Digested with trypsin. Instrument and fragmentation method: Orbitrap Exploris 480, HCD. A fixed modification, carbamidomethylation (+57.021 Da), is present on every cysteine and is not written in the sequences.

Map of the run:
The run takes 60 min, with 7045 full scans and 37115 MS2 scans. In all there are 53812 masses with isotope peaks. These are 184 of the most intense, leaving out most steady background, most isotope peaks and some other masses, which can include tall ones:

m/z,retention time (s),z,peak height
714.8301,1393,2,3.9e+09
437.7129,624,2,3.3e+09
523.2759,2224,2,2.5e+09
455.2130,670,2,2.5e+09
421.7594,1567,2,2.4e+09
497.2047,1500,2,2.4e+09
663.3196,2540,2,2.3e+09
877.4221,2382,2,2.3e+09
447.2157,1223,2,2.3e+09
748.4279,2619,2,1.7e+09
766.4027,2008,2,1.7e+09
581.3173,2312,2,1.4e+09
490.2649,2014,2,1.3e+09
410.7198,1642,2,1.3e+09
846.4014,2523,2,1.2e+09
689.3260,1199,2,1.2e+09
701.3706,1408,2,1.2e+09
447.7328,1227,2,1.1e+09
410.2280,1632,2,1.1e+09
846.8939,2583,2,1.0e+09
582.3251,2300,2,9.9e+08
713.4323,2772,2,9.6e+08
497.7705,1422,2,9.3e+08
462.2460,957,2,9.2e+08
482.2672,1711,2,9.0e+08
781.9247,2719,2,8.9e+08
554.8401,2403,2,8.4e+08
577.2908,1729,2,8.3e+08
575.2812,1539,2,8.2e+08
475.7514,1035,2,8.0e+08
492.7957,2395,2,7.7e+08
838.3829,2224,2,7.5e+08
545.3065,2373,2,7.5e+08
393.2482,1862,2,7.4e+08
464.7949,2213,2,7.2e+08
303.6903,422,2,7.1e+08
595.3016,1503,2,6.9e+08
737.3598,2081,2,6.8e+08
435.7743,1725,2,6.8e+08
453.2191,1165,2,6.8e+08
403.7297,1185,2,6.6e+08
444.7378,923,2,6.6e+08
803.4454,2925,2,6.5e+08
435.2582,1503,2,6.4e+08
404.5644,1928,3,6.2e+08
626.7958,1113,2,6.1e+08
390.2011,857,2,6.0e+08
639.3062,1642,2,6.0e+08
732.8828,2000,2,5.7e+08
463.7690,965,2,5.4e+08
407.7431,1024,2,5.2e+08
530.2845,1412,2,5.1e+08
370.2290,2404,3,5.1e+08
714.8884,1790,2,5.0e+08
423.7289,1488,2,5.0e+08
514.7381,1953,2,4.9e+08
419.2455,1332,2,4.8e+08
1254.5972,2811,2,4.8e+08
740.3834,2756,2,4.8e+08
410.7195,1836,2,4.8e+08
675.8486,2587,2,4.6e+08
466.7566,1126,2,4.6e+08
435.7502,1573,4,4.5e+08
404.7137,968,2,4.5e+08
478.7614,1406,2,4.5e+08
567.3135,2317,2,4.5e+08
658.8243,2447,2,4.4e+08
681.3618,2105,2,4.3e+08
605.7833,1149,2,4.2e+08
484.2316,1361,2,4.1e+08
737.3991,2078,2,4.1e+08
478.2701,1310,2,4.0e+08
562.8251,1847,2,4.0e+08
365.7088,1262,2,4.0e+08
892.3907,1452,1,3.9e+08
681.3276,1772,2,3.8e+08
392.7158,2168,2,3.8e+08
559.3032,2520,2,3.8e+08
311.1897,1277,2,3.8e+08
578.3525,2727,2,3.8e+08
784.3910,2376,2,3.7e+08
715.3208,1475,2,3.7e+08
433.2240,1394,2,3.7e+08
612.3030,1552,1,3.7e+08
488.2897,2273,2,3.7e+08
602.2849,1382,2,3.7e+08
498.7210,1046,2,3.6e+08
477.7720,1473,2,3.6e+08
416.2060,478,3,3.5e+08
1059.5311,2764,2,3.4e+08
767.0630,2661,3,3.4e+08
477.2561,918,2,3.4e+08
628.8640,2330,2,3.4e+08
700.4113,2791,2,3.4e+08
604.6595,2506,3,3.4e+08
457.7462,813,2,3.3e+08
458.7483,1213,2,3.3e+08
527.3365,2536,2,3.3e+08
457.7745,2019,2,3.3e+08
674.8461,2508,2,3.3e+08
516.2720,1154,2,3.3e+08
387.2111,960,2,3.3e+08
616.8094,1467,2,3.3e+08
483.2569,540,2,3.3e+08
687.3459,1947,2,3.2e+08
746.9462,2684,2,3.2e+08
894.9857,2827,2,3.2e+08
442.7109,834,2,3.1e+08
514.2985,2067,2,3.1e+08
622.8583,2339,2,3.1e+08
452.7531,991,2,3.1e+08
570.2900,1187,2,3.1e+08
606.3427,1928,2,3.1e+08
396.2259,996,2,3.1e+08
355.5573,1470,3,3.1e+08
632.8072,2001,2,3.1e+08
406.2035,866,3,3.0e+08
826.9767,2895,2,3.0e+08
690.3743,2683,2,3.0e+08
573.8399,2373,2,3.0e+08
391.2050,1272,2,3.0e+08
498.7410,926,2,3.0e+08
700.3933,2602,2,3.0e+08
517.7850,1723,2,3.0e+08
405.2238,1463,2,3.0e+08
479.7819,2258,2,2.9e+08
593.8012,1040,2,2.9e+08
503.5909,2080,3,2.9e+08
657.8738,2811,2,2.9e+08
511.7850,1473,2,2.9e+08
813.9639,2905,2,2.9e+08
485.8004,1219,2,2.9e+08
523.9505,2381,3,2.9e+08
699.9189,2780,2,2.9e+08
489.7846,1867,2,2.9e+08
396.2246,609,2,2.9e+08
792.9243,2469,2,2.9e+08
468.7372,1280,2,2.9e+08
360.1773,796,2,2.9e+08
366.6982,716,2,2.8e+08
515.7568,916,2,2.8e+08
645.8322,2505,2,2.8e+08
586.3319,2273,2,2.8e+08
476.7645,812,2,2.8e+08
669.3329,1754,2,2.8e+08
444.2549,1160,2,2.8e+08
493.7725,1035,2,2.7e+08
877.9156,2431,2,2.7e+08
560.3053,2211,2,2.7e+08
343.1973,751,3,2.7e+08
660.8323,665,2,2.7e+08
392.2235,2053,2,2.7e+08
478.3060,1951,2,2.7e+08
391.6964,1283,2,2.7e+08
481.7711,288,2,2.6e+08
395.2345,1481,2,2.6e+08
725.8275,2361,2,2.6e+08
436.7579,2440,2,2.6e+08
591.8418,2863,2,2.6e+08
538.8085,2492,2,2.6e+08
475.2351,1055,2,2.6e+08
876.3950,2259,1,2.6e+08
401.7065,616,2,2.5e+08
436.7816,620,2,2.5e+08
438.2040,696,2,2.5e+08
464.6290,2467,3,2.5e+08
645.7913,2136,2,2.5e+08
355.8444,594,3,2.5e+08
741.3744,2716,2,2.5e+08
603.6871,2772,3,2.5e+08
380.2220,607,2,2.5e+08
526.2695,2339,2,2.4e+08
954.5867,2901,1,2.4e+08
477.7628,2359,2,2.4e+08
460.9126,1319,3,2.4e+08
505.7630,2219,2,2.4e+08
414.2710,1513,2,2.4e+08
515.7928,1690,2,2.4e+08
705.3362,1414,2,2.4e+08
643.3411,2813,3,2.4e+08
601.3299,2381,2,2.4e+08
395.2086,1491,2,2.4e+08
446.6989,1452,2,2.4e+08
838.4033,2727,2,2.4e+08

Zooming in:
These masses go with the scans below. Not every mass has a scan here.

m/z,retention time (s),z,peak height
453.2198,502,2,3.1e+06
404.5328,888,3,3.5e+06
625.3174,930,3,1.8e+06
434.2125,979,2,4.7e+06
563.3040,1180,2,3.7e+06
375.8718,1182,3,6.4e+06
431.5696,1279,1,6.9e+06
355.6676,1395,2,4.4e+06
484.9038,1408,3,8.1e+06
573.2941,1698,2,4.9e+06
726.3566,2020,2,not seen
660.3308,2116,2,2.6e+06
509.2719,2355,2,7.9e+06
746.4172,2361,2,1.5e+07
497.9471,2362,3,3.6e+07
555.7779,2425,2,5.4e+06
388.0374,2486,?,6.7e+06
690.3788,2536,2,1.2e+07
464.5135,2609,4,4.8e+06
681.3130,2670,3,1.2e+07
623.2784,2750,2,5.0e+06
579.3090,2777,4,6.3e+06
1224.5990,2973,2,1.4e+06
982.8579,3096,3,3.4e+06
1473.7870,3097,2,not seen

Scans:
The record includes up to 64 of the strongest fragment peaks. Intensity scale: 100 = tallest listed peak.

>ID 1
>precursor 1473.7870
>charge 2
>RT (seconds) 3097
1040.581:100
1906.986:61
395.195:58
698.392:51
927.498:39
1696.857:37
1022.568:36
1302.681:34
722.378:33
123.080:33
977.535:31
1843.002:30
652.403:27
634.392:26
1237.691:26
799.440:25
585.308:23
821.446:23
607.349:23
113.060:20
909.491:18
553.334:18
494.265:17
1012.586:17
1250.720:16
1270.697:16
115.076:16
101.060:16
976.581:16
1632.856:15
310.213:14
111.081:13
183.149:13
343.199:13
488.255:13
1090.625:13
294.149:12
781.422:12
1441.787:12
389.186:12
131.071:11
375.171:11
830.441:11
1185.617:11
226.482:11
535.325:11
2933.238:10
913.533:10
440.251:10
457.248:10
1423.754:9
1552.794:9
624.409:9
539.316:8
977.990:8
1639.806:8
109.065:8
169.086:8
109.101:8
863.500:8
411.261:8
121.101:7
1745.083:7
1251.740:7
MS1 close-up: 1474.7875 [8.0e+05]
Fragment assignments: 294.149 y2, 310.213 PIV internal, 343.199 b4, 395.195 y3, 411.261 TPIV internal, 440.251 b5, 494.265 y4, 535.325 b6-H2O, 553.334 b6, 607.349 y5, 624.409 a7, 634.392 b7-H2O, 652.403 b7, 722.378 y6, 821.446 y7, 913.533 y9-CH4SO, 977.535 y9
Plausible peptides: {"LGATPIVMQLPIGSEADFQGVVDLVTM[Oxidation]K isolated at M+1": "75%", "LGATPIVMQ[Deamidated]LPIGSEADFQGVVDLVTM[Oxidation]K": "10%", "LGATPIVMQLPIGSEADFQ[Deamidated]GVVDLVTM[Oxidation]K": "5%"}
Deamidation and a 13C precursor both add about 1 Da.

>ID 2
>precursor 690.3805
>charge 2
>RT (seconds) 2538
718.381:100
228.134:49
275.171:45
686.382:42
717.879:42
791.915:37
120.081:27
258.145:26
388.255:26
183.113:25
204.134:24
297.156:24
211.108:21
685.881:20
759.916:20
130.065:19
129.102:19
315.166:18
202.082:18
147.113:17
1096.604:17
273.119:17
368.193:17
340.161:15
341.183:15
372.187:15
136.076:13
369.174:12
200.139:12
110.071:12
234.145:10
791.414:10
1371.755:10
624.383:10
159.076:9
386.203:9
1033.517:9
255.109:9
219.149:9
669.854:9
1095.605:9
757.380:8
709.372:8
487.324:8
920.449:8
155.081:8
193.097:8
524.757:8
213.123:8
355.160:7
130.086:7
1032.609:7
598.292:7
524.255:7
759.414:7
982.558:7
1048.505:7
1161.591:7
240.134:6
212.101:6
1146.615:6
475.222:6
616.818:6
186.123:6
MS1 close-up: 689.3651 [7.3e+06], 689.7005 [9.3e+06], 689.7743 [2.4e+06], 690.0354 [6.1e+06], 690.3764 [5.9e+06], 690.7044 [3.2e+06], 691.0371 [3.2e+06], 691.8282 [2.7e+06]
Fragment assignments: no assignments
Plausible peptides: none found
Part of the spectrum fits: LNSAVFPGGQGGPLM[Oxidation]HVIAGK, 3+, precursor 689.37. Ions: 147.113 y1, 204.134 y2, 228.134 b2, 275.171 y3, 315.166 b3, 386.203 b4, 388.255 y4, 487.324 y5, 624.383 y6, 1095.605 y11

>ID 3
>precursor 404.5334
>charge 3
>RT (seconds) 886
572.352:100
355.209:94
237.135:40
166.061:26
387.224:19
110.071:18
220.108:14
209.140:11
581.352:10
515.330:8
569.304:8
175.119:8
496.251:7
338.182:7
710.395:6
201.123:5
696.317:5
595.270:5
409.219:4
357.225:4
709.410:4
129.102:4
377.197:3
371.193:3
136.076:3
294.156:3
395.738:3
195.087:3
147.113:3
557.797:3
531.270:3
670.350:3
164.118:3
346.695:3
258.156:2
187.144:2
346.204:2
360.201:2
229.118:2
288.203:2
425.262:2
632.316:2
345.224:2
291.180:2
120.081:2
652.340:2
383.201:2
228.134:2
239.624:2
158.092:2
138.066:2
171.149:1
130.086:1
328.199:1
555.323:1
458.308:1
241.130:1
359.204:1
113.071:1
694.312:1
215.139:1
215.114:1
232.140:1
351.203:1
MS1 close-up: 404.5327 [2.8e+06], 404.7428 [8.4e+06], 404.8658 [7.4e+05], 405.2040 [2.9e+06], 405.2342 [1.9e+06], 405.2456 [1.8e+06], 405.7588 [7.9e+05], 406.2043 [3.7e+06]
Fragment assignments: 136.076 imm. Y, 158.092 y1-NH3, 175.119 y1, 239.624 y4-H2O²⁺, 241.130 b2-NH3, 258.156 b2, 338.182 y2, 357.225 b3, 383.201 p-CH4SO³⁺, 409.219 y3, 496.251 y4, 569.304 b5, 652.340 b6-CH4SO, 694.312 y6-CH4SO
Plausible peptides: {"TRVPDM[Oxidation]SAYR": "90%"}
Looks chimeric with: VHGGILGR, 2+, precursor 404.74. Ions: 232.140 y2, 237.135 b2, 294.156 b3, 345.224 y3, 458.308 y4, 515.330 y5, 572.352 y6, 709.410 y7

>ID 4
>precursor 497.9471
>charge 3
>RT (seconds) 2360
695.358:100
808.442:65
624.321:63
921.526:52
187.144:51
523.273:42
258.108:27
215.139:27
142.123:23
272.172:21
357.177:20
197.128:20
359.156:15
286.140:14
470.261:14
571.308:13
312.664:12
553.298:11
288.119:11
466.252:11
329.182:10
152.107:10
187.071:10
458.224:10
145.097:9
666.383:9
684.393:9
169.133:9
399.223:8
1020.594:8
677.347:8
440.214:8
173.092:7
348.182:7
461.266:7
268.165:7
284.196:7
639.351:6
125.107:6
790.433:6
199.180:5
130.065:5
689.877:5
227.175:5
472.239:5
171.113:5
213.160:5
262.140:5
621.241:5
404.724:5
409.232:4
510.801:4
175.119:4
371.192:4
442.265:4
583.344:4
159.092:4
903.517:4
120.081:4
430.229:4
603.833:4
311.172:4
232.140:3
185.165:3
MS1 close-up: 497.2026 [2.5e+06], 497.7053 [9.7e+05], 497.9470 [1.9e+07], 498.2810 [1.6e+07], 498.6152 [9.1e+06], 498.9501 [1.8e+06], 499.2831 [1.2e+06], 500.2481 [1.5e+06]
Fragment assignments: 145.097 TA-CO internal, 171.113 AV internal, 173.092 TA internal, 175.119 y1, 185.165 VL-CO internal, 187.071 AD internal, 187.144 a2, 197.128 b2-H2O, 199.180 LL-CO internal, 213.160 VL internal, 215.139 b2, 227.175 LL internal, 258.108 ADA internal, 262.140 y5²⁺, 268.165 b3-H2O, 272.172 y2, 284.196 AVL internal, 286.140 DAV internal, 288.119 TAD internal, 312.664 y6²⁺, 348.182 y7²⁺, 357.177 ADAV internal, 359.156 TADA internal, 399.223 DAVL internal, 404.724 y8²⁺, 409.232 y3, 461.266 y9²⁺, 466.252 y4, 472.239 b5, 510.801 y10²⁺, 523.273 y5, 553.298 b6-H2O, 571.308 b6, 603.833 y12²⁺, 624.321 y6, 639.351 y13²⁺, 666.383 b7-H2O, 677.347 y7-H2O, 684.393 b7, 689.877 y14²⁺, 695.358 y7, 790.433 y8-H2O, 808.442 y8, 903.517 y9-H2O, 921.526 y9, 1020.594 y10
Plausible peptides: {"LTADAVLLATGGHPR": "99%"}

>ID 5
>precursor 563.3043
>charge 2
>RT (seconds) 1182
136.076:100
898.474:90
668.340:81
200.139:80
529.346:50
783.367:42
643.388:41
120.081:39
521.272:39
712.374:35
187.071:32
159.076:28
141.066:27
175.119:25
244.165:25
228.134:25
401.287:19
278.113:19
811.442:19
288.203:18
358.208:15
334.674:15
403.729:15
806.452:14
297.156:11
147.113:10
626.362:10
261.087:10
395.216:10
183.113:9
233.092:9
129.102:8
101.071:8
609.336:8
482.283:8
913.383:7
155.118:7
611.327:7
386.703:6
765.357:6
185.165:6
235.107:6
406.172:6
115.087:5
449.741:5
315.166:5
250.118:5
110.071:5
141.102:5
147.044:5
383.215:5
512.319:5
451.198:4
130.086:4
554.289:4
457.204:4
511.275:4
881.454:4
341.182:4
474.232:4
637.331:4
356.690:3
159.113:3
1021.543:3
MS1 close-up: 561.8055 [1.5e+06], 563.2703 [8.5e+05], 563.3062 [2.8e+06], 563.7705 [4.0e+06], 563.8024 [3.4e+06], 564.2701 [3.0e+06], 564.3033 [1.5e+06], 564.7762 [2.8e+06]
Fragment assignments: 110.071 imm. H, 175.119 y1, 200.139 a2, 228.134 b2, 297.156 b3-H2O, 315.166 b3, 356.690 y6²⁺, 383.215 y3, 449.741 y8²⁺, 482.283 y4, 611.327 y5, 712.374 y6, 811.442 y7, 881.454 y8-NH3, 898.474 y8
Plausible peptides: {"NISVTEVHAR": "99%"}

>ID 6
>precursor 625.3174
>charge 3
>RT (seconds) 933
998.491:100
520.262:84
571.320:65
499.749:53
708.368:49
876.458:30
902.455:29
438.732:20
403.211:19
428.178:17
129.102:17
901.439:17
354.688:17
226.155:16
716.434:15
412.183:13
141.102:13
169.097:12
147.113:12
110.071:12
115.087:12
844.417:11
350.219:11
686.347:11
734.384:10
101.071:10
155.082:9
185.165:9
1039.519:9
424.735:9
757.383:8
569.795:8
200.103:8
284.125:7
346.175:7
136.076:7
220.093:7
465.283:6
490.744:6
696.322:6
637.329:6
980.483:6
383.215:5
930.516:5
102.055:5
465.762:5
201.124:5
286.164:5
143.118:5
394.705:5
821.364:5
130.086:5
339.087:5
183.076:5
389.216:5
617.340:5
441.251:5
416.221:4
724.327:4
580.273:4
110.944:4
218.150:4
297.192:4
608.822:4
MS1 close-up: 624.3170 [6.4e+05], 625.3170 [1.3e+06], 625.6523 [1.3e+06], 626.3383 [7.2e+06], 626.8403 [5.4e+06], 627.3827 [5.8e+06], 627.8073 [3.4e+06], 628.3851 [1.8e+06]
Fragment assignments: 101.071 imm. Q, 102.055 imm. E, 129.102 y1-H2O, 130.086 y1-NH3, 141.102 a2, 147.113 y1, 155.082 PG internal, 169.097 b2, 200.103 AGA internal, 201.124 y2-NH3, 218.150 y2, 226.155 PK internal, 284.125 PGE internal, 286.164 y7²⁺, 297.192 b3, 346.175 b7-NH3²⁺, 354.688 b7²⁺, 394.705 b8-NH3²⁺, 403.211 b8²⁺, 412.183 PGEQ internal, 428.178 PGSAD internal, 438.732 b9²⁺, 490.744 y12-H2O²⁺, 499.749 y12²⁺, 571.320 y7, 580.273 PGEQPA internal, 637.329 PKPGEQ internal, 686.347 y8, 708.368 b7, 757.383 y9, 844.417 y10, 876.458 b9, 901.439 y11, 980.483 y12-H2O, 998.491 y12
Plausible peptides: {"APKPGEQPAPGSADPAGAGAK": "99%"}

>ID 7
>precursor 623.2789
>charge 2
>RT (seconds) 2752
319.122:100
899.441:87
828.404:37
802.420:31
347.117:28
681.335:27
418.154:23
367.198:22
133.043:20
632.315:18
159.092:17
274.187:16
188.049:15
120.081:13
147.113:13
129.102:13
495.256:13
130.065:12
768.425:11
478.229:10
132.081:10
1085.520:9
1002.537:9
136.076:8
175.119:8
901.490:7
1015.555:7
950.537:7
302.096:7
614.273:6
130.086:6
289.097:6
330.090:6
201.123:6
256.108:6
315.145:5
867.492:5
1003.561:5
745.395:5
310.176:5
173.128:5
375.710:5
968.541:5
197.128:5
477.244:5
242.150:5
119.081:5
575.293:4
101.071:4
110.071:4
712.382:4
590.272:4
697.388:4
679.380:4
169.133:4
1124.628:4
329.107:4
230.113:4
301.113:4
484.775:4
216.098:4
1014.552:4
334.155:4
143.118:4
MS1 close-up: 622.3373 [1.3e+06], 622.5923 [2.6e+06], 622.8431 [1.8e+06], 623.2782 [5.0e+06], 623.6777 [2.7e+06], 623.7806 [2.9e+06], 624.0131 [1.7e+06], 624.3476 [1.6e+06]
Fragment assignments: 101.071 imm. Q, 120.081 imm. F, 129.102 y1-H2O, 130.086 y1-NH3, 133.043 a1, 136.076 imm. Y, 147.113 y1, 159.092 imm. W, 310.176 y2, 315.145 WQ internal, 319.122 a2, 329.107 b2-H2O, 334.155 FW internal, 347.117 b2, 367.198 y3, 418.154 b3, 477.244 y4-H2O, 478.229 y4-NH3, 495.256 y4, 614.273 p-H2O²⁺, 681.335 y5, 828.404 y6, 899.441 y7, 1085.520 y8
Plausible peptides: {"CWAFWQGYK": "99%"}

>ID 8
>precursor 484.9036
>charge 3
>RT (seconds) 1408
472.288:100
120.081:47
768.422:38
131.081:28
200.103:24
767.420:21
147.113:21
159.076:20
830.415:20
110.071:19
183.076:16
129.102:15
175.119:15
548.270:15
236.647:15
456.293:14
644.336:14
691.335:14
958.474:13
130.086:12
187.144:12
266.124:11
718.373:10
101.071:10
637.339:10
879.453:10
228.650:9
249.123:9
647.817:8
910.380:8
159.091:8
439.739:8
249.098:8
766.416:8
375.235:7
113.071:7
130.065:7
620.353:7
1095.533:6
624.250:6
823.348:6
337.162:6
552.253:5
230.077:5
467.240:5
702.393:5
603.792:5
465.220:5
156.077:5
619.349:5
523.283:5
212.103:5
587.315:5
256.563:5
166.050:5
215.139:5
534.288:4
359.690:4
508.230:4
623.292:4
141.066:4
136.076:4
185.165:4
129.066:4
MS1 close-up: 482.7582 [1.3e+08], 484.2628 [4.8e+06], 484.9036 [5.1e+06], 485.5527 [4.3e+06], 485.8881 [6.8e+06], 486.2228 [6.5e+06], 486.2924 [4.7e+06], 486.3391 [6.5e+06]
Fragment assignments: 101.071 imm. Q, 110.071 imm. H, 131.081 a2, 141.066 b2-H2O, 159.076 b2, 159.091 imm. W, 175.119 y1, 200.103 AQ internal, 212.103 b3-H2O, 236.647 y4²⁺, 266.124 QH internal, 337.162 AQH internal, 375.235 y3, 465.220 AQHQ internal, 472.288 y4, 548.270 y9²⁺, 587.315 y5, 603.792 y10-NH3²⁺, 623.292 b6, 644.336 y6, 647.817 y11²⁺, 691.335 y12²⁺, 830.415 y7, 958.474 y8, 1095.533 y9
Plausible peptides: {"ASAQHQWGDPSLR": "99%"}

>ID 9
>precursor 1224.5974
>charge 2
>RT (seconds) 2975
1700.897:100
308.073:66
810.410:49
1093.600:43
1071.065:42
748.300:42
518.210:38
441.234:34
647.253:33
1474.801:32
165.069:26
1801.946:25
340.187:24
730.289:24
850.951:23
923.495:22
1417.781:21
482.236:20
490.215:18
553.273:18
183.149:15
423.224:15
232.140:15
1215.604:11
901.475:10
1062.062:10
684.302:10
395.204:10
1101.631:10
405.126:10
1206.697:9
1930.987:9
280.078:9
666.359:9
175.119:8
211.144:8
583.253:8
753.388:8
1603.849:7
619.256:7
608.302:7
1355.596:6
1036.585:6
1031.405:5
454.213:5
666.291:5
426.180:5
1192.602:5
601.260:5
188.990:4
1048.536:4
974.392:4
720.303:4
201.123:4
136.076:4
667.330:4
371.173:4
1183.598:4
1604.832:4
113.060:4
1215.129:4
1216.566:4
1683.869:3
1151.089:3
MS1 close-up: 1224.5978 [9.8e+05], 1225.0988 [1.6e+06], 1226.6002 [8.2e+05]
Fragment assignments: 136.076 imm. Y, 175.119 y1, 183.149 PI-CO internal, 201.123 SL internal, 211.144 PI internal, 232.140 y2, 280.078 a2, 308.073 b2, 340.187 PIE internal, 371.173 CPI internal, 395.204 y3, 405.126 b3, 441.234 PIET internal, 454.213 b4-CH4SO, 482.236 y4, 490.215 a4, 518.210 b4, 553.273 y5, 583.253 b5-CH4SO, 608.302 PEGPNI internal, 619.256 a5, 647.253 b5, 666.359 y6, 667.330 PIETPE internal, 684.302 b6-CH4SO, 720.303 a6, 730.289 b6-H2O, 748.300 b6, 753.388 y7, 810.410 y8, 850.951 y17²⁺, 901.475 y18²⁺, 923.495 y9, 974.392 b8, 1036.585 y10, 1062.062 y21-H2O²⁺, 1071.065 y21²⁺, 1093.600 y11, 1151.089 y22²⁺, 1192.602 p-CH4SO²⁺, 1215.604 p-H2O²⁺, 1355.596 b12, 1417.781 y14, 1474.801 y15, 1603.849 y16, 1683.869 y17-NH3, 1700.897 y17, 1801.946 y18, 1930.987 y19
Plausible peptides: {"M[Oxidation]CPIETPEGPNIGLIGSLASYGR": "99%"}

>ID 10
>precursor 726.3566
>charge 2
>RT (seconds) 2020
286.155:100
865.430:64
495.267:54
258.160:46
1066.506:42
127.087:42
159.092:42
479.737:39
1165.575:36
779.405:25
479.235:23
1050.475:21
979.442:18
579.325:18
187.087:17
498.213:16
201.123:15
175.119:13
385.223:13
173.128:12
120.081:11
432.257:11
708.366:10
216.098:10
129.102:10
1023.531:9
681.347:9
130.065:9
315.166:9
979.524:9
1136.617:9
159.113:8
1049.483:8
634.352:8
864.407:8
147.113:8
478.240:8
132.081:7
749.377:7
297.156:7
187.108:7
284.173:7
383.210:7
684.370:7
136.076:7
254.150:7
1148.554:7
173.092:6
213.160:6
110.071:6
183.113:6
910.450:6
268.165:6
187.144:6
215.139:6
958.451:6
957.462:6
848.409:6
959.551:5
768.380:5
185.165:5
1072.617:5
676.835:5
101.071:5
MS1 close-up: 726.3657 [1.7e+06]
Fragment assignments: 110.071 imm. H, 129.102 y1-H2O, 147.113 y1, 159.092 imm. W, 159.113 VS-CO internal, 187.108 VS internal, 258.160 a2, 284.173 y2, 286.155 b2, 385.223 b3, 478.240 y4-NH3, 495.267 y4, 681.347 y5, 768.380 y6, 848.409 y7-NH3, 865.430 y7, 1049.483 y9-NH3, 1066.506 y9, 1148.554 y10-NH3, 1165.575 y10
Plausible peptides: {"VWVSNPSWPNHK isolated at M+1": "85%", "another sequence or form": "15%"}

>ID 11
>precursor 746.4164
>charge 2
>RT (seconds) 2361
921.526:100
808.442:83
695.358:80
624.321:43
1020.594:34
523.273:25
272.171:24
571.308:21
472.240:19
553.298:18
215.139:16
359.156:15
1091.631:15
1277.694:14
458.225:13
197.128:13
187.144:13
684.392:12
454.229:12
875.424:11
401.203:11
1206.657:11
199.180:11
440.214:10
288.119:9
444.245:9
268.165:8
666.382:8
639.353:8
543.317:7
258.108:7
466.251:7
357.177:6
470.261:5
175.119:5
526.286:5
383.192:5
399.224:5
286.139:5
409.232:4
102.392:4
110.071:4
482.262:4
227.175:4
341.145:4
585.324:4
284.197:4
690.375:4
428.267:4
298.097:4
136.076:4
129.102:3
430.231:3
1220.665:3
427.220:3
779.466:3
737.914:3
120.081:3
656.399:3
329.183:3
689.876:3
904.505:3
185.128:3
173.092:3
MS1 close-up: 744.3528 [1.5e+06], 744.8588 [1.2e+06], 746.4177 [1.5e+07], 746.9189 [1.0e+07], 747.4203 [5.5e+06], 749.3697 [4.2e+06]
The same neutral mass as scan 4, at another charge and at about the same time. Shared peaks include that scan's y5, y6, y7, y8, y9, y10, y13²⁺ and y14²⁺.
Fragment assignments: 110.071 imm. H, 173.092 TA internal, 175.119 y1, 185.128 LA internal, 187.144 a2, 197.128 b2-H2O, 199.180 LL-CO internal, 215.139 b2, 227.175 LL internal, 258.108 ADA internal, 268.165 b3-H2O, 272.171 y2, 284.197 AVL internal, 286.139 DAV internal, 288.119 TAD internal, 357.177 ADAV internal, 359.156 TADA internal, 383.192 b4-H2O, 399.224 DAVL internal, 401.203 b4, 409.232 y3, 444.245 a5, 454.229 b5-H2O, 466.251 y4, 472.240 b5, 523.273 y5, 543.317 a6, 553.298 b6-H2O, 571.308 b6, 624.321 y6, 639.353 y13²⁺, 656.399 a7, 666.382 b7-H2O, 684.392 b7, 689.876 y14²⁺, 690.375 y14²⁺ 13C, 695.358 y7, 779.466 b8-H2O, 808.442 y8, 904.505 y9-NH3, 921.526 y9, 1020.594 y10, 1091.631 y11, 1206.657 y12, 1220.665 b13, 1277.694 y13
Plausible peptides: {"LTADAVLLATGGHPR": "99%"}

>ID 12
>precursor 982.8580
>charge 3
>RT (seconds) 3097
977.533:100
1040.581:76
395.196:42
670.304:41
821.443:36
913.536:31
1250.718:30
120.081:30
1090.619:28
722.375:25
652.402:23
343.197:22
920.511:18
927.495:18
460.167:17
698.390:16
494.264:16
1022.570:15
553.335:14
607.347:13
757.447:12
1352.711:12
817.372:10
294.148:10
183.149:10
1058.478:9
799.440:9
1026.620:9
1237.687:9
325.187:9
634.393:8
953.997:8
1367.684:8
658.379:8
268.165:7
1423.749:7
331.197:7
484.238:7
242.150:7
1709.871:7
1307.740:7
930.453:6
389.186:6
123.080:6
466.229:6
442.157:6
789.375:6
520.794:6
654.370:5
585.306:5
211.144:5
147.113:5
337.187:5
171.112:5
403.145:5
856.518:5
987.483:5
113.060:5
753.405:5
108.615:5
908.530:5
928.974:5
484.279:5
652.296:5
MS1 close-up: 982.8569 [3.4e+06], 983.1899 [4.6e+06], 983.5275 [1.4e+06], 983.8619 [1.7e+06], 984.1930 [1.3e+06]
Fragment assignments: 120.081 imm. F, 147.113 y1, 171.112 b2, 183.149 PI-CO internal, 211.144 PI internal, 242.150 b3, 268.165 PIG internal, 294.148 y2, 325.187 b4-H2O, 331.197 y3-CH4SO, 343.197 b4, 395.196 y3, 403.145 SEAD internal, 484.238 PIGSE internal, 494.264 y4, 553.335 b6, 607.347 y5, 634.393 b7-H2O, 652.402 b7, 658.379 y6-CH4SO, 722.375 y6, 757.447 y7-CH4SO, 821.443 y7, 856.518 y8-CH4SO, 913.536 y9-CH4SO, 920.511 y8, 977.533 y9, 1352.711 y25²⁺, 1367.684 y12
Plausible peptides: {"LGATPIVMQLPIGSEADFQGVVDLVTM[Oxidation]K isolated at M+1": "90%"}

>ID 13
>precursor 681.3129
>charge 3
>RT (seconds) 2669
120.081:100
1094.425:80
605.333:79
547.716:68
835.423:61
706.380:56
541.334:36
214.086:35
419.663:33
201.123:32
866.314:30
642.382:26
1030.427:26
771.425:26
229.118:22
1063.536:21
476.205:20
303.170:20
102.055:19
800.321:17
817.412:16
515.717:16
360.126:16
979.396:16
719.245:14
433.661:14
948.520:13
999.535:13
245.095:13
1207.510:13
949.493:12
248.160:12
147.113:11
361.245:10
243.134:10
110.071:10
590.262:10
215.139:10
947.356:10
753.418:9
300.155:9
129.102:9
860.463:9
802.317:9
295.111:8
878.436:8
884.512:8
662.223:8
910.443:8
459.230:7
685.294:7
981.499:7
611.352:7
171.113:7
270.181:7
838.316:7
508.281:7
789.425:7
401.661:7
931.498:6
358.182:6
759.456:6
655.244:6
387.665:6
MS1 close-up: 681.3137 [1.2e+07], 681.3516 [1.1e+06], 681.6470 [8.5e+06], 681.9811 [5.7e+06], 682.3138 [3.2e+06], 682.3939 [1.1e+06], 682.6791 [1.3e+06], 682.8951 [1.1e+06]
Fragment assignments: 102.055 imm. E, 110.071 imm. H, 120.081 imm. F, 129.102 y1-H2O, 147.113 y1, 201.123 LD-CO internal, 215.139 LT internal, 229.118 LD internal, 243.134 IE internal, 245.095 PM[Oxidation] internal, 248.160 y2, 295.111 b2, 303.170 y5²⁺, 358.182 PM[Oxidation]L internal, 360.126 b6²⁺, 361.245 y3, 433.661 b7²⁺, 459.230 TPM[Oxidation]L internal, 508.281 y4, 541.334 y5-CH4SO, 547.716 b9²⁺, 605.333 y5, 642.382 y6-CH4SO, 655.244 b6-CH4SO, 662.223 b5, 706.380 y6, 719.245 b6, 771.425 y7-CH4SO, 802.317 b7-CH4SO, 817.412 y7-H2O, 835.423 y7, 838.316 a7, 866.314 b7, 884.512 y8-CH4SO, 979.396 b8, 999.535 y9-CH4SO, 1030.427 b9-CH4SO, 1063.536 y9, 1094.425 b9, 1207.510 b10
Plausible peptides: {"FM[Oxidation]DDHGFLDIETPM[Oxidation]LTK": "99%"}

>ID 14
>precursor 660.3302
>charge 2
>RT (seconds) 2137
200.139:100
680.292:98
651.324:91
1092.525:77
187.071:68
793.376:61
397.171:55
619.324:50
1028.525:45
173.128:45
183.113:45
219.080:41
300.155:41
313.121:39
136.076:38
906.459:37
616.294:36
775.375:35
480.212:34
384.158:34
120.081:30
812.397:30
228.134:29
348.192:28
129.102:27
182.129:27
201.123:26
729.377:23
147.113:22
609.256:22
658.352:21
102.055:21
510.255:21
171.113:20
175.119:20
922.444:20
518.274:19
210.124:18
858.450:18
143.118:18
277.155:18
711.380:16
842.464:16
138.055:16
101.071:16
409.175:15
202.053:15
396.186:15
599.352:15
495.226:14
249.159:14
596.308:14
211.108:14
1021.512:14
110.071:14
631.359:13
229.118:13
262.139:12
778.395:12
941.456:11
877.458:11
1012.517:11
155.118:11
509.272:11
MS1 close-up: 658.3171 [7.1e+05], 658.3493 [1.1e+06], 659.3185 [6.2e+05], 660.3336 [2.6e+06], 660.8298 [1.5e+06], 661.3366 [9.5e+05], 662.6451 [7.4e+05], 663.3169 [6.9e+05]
Fragment assignments: 101.071 a1, 102.055 imm. E, 129.102 y1-H2O, 147.113 y1, 187.071 GE internal, 200.139 a2, 210.124 b2-H2O, 211.108 b2-NH3, 219.080 AM[Oxidation] internal, 228.134 b2, 262.139 y2, 300.155 GEL internal, 396.186 b4-H2O, 397.171 b4-NH3, 409.175 y3, 480.212 y4, 509.272 b5-H2O, 510.255 b5-NH3, 609.256 y5, 616.294 y6-CH4SO, 651.324 p-H2O²⁺, 680.292 y6, 729.377 y7-CH4SO, 793.376 y7, 842.464 y8-CH4SO, 906.459 y8, 1028.525 y10-CH4SO, 1092.525 y10
Plausible peptides: {"QVGELIAEAM[Oxidation]DK": "99%"}

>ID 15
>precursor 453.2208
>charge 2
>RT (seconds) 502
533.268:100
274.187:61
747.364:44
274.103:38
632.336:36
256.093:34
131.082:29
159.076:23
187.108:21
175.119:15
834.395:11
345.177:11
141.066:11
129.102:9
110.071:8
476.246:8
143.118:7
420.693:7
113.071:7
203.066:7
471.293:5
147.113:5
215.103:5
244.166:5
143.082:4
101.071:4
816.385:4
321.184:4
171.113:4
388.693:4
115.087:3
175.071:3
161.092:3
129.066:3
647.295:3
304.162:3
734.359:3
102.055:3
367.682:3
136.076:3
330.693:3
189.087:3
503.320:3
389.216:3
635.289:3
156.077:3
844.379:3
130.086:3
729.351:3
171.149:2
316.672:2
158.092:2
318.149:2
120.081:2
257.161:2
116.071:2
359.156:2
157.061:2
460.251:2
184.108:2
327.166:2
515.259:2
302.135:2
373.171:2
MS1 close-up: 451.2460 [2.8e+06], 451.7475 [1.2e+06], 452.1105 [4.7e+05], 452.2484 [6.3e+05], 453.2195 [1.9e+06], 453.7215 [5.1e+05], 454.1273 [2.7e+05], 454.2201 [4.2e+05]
Fragment assignments: 131.082 a2, 141.066 b2-H2O, 158.092 y1-NH3, 159.076 b2, 175.071 SD-CO internal, 175.119 y1, 187.108 DV-CO internal, 203.066 SD internal, 215.103 DV internal, 256.093 b3-H2O, 257.161 y2-NH3, 274.103 b3, 274.187 y2, 302.135 SDV internal, 316.672 y6²⁺, 345.177 a4, 359.156 SDVG internal, 373.171 b4, 389.216 y3, 476.246 y4, 515.259 y5-H2O, 533.268 y5, 632.336 y6, 729.351 y7-H2O, 747.364 y7, 816.385 y8-H2O, 834.395 y8
Plausible peptides: {"ASDVGSDVR": "99%"}

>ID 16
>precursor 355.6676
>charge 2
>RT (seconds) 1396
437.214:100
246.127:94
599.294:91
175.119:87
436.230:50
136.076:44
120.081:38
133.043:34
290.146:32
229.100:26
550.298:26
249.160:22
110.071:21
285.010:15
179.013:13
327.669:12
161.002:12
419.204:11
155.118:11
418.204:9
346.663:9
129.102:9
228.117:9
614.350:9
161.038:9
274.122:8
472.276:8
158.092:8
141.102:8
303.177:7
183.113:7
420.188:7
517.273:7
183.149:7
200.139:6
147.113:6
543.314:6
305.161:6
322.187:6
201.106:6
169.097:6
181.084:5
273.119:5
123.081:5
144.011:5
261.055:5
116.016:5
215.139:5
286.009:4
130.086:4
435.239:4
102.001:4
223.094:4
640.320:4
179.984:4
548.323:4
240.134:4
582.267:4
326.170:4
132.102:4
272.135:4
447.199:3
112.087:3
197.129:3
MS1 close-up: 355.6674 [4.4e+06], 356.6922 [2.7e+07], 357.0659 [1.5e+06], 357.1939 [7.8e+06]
Fragment assignments: no assignments
Plausible peptides: no confident match

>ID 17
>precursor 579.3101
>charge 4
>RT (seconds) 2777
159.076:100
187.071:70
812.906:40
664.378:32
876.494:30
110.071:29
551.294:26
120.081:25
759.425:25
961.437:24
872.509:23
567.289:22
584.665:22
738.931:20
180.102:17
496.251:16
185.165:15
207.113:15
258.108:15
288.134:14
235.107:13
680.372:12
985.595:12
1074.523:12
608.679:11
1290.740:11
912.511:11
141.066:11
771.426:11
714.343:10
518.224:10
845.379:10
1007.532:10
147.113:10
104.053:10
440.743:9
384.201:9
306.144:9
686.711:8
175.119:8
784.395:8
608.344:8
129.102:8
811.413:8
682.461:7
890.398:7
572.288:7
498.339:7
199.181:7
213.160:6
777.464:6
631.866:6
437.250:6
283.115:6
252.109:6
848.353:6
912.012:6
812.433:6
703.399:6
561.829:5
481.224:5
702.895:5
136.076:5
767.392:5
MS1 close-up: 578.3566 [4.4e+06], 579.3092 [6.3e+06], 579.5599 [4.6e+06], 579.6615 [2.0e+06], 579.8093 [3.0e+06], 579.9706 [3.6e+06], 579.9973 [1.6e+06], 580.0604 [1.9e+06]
Fragment assignments: 110.071 imm. H, 120.081 imm. F, 129.102 y1-H2O, 147.113 y1, 159.076 a2, 187.071 b2, 207.113 SF-CO internal, 235.107 SF internal, 252.109 HN internal, 258.108 b3, 288.134 ASF-H2O internal, 306.144 ASF internal, 561.829 y10²⁺, 572.288 y5-NH3, 584.665 y16³⁺, 608.344 y17³⁺, 608.679 y17³⁺ 13C, 702.895 y13²⁺, 703.399 y13²⁺ 13C, 759.425 y7, 771.426 y14²⁺, 872.509 y8, 876.494 y16²⁺, 912.012 y17²⁺, 912.511 y17²⁺ 13C, 985.595 y9, 1290.740 y12
Plausible peptides: {"DAASFAPLHNPAHLIGIEEALK": "99%"}

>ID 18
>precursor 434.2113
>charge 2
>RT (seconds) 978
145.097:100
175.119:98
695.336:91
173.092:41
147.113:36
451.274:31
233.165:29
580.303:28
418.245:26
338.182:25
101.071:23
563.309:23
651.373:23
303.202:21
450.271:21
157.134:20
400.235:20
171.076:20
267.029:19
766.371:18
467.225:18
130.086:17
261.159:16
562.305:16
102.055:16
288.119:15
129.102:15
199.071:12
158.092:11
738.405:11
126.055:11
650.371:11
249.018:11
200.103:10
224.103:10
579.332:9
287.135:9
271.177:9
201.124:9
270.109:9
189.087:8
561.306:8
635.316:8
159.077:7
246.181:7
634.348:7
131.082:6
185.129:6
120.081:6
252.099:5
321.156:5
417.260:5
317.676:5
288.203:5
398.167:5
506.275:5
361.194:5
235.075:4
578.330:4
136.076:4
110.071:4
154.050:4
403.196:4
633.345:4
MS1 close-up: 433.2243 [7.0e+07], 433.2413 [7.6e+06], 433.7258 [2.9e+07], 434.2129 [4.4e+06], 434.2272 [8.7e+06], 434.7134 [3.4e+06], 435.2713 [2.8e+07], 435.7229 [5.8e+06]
Fragment assignments: 102.055 imm. E, 136.076 imm. Y, 145.097 a2, 158.092 y1-NH3, 173.092 b2, 175.119 y1, 270.109 b3-H2O, 288.119 b3, 321.156 y2-NH3, 338.182 y2, 467.225 y3, 580.303 y4, 695.336 y5, 766.371 y6
Plausible peptides: {"TADIEYR": "90%"}

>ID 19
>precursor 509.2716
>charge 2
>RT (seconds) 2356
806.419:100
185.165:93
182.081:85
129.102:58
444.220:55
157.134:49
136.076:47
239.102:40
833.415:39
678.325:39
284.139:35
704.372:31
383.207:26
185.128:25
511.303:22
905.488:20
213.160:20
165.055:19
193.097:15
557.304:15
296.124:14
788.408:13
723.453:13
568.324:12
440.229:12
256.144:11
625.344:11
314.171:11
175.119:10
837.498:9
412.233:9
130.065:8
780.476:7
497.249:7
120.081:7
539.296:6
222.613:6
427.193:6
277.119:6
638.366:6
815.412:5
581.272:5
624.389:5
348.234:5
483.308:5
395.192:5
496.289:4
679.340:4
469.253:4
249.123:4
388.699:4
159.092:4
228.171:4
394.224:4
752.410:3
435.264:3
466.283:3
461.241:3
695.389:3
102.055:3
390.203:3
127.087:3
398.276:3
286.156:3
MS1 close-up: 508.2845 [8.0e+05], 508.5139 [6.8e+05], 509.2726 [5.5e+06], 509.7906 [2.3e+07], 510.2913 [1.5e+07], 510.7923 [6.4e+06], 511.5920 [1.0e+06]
Fragment assignments: 102.055 imm. E, 120.081 imm. F, 157.134 a2, 175.119 y1, 185.128 b2, 222.613 y4²⁺, 314.171 b3, 390.203 LEF internal, 427.193 y4-NH3, 444.220 y4, 461.241 b4, 539.296 y5-H2O, 557.304 y5, 704.372 y6, 815.412 y7-H2O, 833.415 y7
Plausible peptides: {"ALEFLPGDR": "99%"}

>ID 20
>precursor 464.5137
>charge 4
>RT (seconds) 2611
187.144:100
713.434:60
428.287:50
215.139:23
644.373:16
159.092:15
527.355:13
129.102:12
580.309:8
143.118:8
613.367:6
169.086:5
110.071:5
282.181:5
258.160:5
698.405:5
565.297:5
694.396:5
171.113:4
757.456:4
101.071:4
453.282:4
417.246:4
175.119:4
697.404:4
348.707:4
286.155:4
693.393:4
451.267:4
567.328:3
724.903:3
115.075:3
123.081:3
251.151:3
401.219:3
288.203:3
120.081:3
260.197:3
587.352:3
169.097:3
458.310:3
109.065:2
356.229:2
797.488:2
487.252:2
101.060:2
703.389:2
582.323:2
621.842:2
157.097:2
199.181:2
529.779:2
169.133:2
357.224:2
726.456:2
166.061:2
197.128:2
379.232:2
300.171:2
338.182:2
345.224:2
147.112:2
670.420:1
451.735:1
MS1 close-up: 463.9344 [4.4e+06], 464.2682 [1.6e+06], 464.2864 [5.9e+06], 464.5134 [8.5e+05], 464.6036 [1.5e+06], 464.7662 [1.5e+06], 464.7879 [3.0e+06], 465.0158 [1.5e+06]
Fragment assignments: 110.071 imm. H, 129.102 a2, 157.097 b2, 159.092 imm. W, 175.119 y1, 288.203 y2, 417.246 y3, 529.779 b10²⁺, 565.297 b11²⁺, 613.367 y5, 621.842 b12²⁺, 724.903 y13²⁺, 726.456 y6, 797.488 y7
Plausible peptides: {"GVIHWVSAAHALPVEIR": "90%"}
Looks chimeric with: NKLPPFIEIYR, 3+, precursor 463.93. Ions: 338.182 y2, 356.229 b3, 451.267 y3, 453.282 b4, 580.309 y4, 693.393 y5, 697.404 b6

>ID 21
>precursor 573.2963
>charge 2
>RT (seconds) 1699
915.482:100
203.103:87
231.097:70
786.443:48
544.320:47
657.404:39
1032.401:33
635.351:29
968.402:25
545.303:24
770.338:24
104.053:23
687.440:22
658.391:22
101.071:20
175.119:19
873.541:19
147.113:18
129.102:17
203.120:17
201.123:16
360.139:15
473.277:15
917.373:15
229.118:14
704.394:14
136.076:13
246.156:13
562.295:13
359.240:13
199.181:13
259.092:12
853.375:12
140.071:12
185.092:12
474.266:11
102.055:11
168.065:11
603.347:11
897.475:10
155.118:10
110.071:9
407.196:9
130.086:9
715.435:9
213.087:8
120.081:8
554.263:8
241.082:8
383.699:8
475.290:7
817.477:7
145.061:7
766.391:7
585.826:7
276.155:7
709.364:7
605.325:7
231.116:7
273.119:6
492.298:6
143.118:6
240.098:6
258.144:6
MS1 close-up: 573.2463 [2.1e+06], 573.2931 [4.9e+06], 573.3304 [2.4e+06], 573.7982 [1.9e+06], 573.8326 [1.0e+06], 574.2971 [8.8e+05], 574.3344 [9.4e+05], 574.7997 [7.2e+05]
Fragment assignments: 101.071 imm. Q, 102.055 imm. E, 175.119 y1, 203.103 a2, 213.087 b2-H2O, 231.097 b2, 360.139 b3, 657.404 y6, 786.443 y7, 897.475 y8-H2O, 915.482 y8
Plausible peptides: {"TEEEVLAAQR": "50%", "another sequence or form": "50%"}
Looks chimeric with: IDM[Oxidation]SEFMEK, 2+, precursor 573.25. Ions: 147.113 y1, 229.118 b2, 276.155 y2, 407.196 y3, 554.263 y4, 770.338 y6, 917.373 y7, 1032.401 y8

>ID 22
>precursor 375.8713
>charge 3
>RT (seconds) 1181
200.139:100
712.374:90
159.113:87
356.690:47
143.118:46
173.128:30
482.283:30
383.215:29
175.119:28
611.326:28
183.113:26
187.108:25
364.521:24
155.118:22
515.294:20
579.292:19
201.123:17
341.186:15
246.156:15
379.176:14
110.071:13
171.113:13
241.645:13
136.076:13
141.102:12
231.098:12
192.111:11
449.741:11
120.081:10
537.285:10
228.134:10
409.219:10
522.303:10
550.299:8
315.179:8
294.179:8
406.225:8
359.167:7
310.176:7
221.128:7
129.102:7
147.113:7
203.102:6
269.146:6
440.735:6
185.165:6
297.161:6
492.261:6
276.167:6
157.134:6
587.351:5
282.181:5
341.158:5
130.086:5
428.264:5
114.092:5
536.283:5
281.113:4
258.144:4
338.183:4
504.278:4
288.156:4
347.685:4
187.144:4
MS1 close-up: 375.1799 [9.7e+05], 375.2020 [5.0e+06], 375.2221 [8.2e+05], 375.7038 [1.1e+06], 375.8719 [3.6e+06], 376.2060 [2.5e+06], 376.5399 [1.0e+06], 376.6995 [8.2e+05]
Same neutral mass as scan 5, in a different charge state and at about the same time. Shared peaks include scan 5's b2, y1, y3, y4, y5, y6, y6²⁺ and y8²⁺.
Fragment assignments: 110.071 imm. H, 159.113 SV-CO internal, 173.128 IS-CO internal, 175.119 y1, 183.113 IS-H2O internal, 187.108 SV internal, 192.111 y3²⁺, 200.139 a2, 201.123 IS internal, 203.102 TE-CO internal, 228.134 b2, 231.098 TE internal, 241.645 y4²⁺, 246.156 y2, 288.156 SVT internal, 347.685 y6-H2O²⁺, 356.690 y6²⁺, 383.215 y3, 406.225 y7²⁺, 449.741 y8²⁺, 482.283 y4, 611.326 y5, 712.374 y6
Plausible peptides: {"NISVTEVHAR": "99%"}

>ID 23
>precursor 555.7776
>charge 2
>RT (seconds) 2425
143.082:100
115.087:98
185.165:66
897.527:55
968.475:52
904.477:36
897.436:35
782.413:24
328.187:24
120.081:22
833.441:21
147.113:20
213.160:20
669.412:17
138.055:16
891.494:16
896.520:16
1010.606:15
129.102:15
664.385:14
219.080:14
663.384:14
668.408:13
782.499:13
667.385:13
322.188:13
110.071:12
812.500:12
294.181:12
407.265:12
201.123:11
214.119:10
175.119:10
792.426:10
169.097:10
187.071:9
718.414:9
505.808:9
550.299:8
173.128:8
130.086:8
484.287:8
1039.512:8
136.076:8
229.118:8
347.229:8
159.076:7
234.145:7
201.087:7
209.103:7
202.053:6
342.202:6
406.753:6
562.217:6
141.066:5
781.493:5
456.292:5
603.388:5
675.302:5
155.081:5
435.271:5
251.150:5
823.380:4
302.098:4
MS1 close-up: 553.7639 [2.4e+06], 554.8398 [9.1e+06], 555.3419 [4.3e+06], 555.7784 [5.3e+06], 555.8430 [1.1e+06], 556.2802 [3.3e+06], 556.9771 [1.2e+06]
Fragment assignments: 115.087 a2, 120.081 imm. F, 129.102 y1-H2O, 130.086 y1-NH3, 143.082 b2, 147.113 y1, 214.119 b3, 294.181 y2, 302.098 ADD internal, 407.265 y3, 603.388 y5-CH4SO, 667.385 y5, 718.414 y6-CH4SO, 782.413 y6, 833.441 y7-CH4SO, 897.436 y7, 904.477 y8-CH4SO, 968.475 y8, 1039.512 y9
Plausible peptides: {"AAADDLM[Oxidation]LFK": "99%"}

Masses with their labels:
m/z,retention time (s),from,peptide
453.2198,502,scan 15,ASDVGSDVR
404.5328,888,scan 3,TRVPDM[Oxidation]SAYR
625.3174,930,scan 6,APKPGEQPAPGSADPAGAGAK
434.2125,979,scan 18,TADIEYR
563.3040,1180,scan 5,NISVTEVHAR
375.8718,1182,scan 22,NISVTEVHAR
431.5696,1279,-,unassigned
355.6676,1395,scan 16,unassigned
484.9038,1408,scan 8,ASAQHQWGDPSLR
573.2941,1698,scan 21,TEEEVLAAQR (uncertain)
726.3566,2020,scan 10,VWVSNPSWPNHK isolated at M+1
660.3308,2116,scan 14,QVGELIAEAM[Oxidation]DK
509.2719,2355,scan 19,ALEFLPGDR
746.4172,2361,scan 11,LTADAVLLATGGHPR
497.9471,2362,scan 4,LTADAVLLATGGHPR
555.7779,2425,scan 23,AAADDLM[Oxidation]LFK
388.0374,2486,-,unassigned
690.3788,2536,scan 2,unassigned
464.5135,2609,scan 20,GVIHWVSAAHALPVEIR
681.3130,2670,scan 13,FM[Oxidation]DDHGFLDIETPM[Oxidation]LTK
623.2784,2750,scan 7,CWAFWQGYK
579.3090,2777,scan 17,DAASFAPLHNPAHLIGIEEALK
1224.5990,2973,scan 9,M[Oxidation]CPIETPEGPNIGLIGSLASYGR
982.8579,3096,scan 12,LGATPIVMQLPIGSEADFQGVVDLVTM[Oxidation]K isolated at M+1
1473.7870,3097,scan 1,LGATPIVMQLPIGSEADFQGVVDLVTM[Oxidation]K isolated at M+1 (uncertain)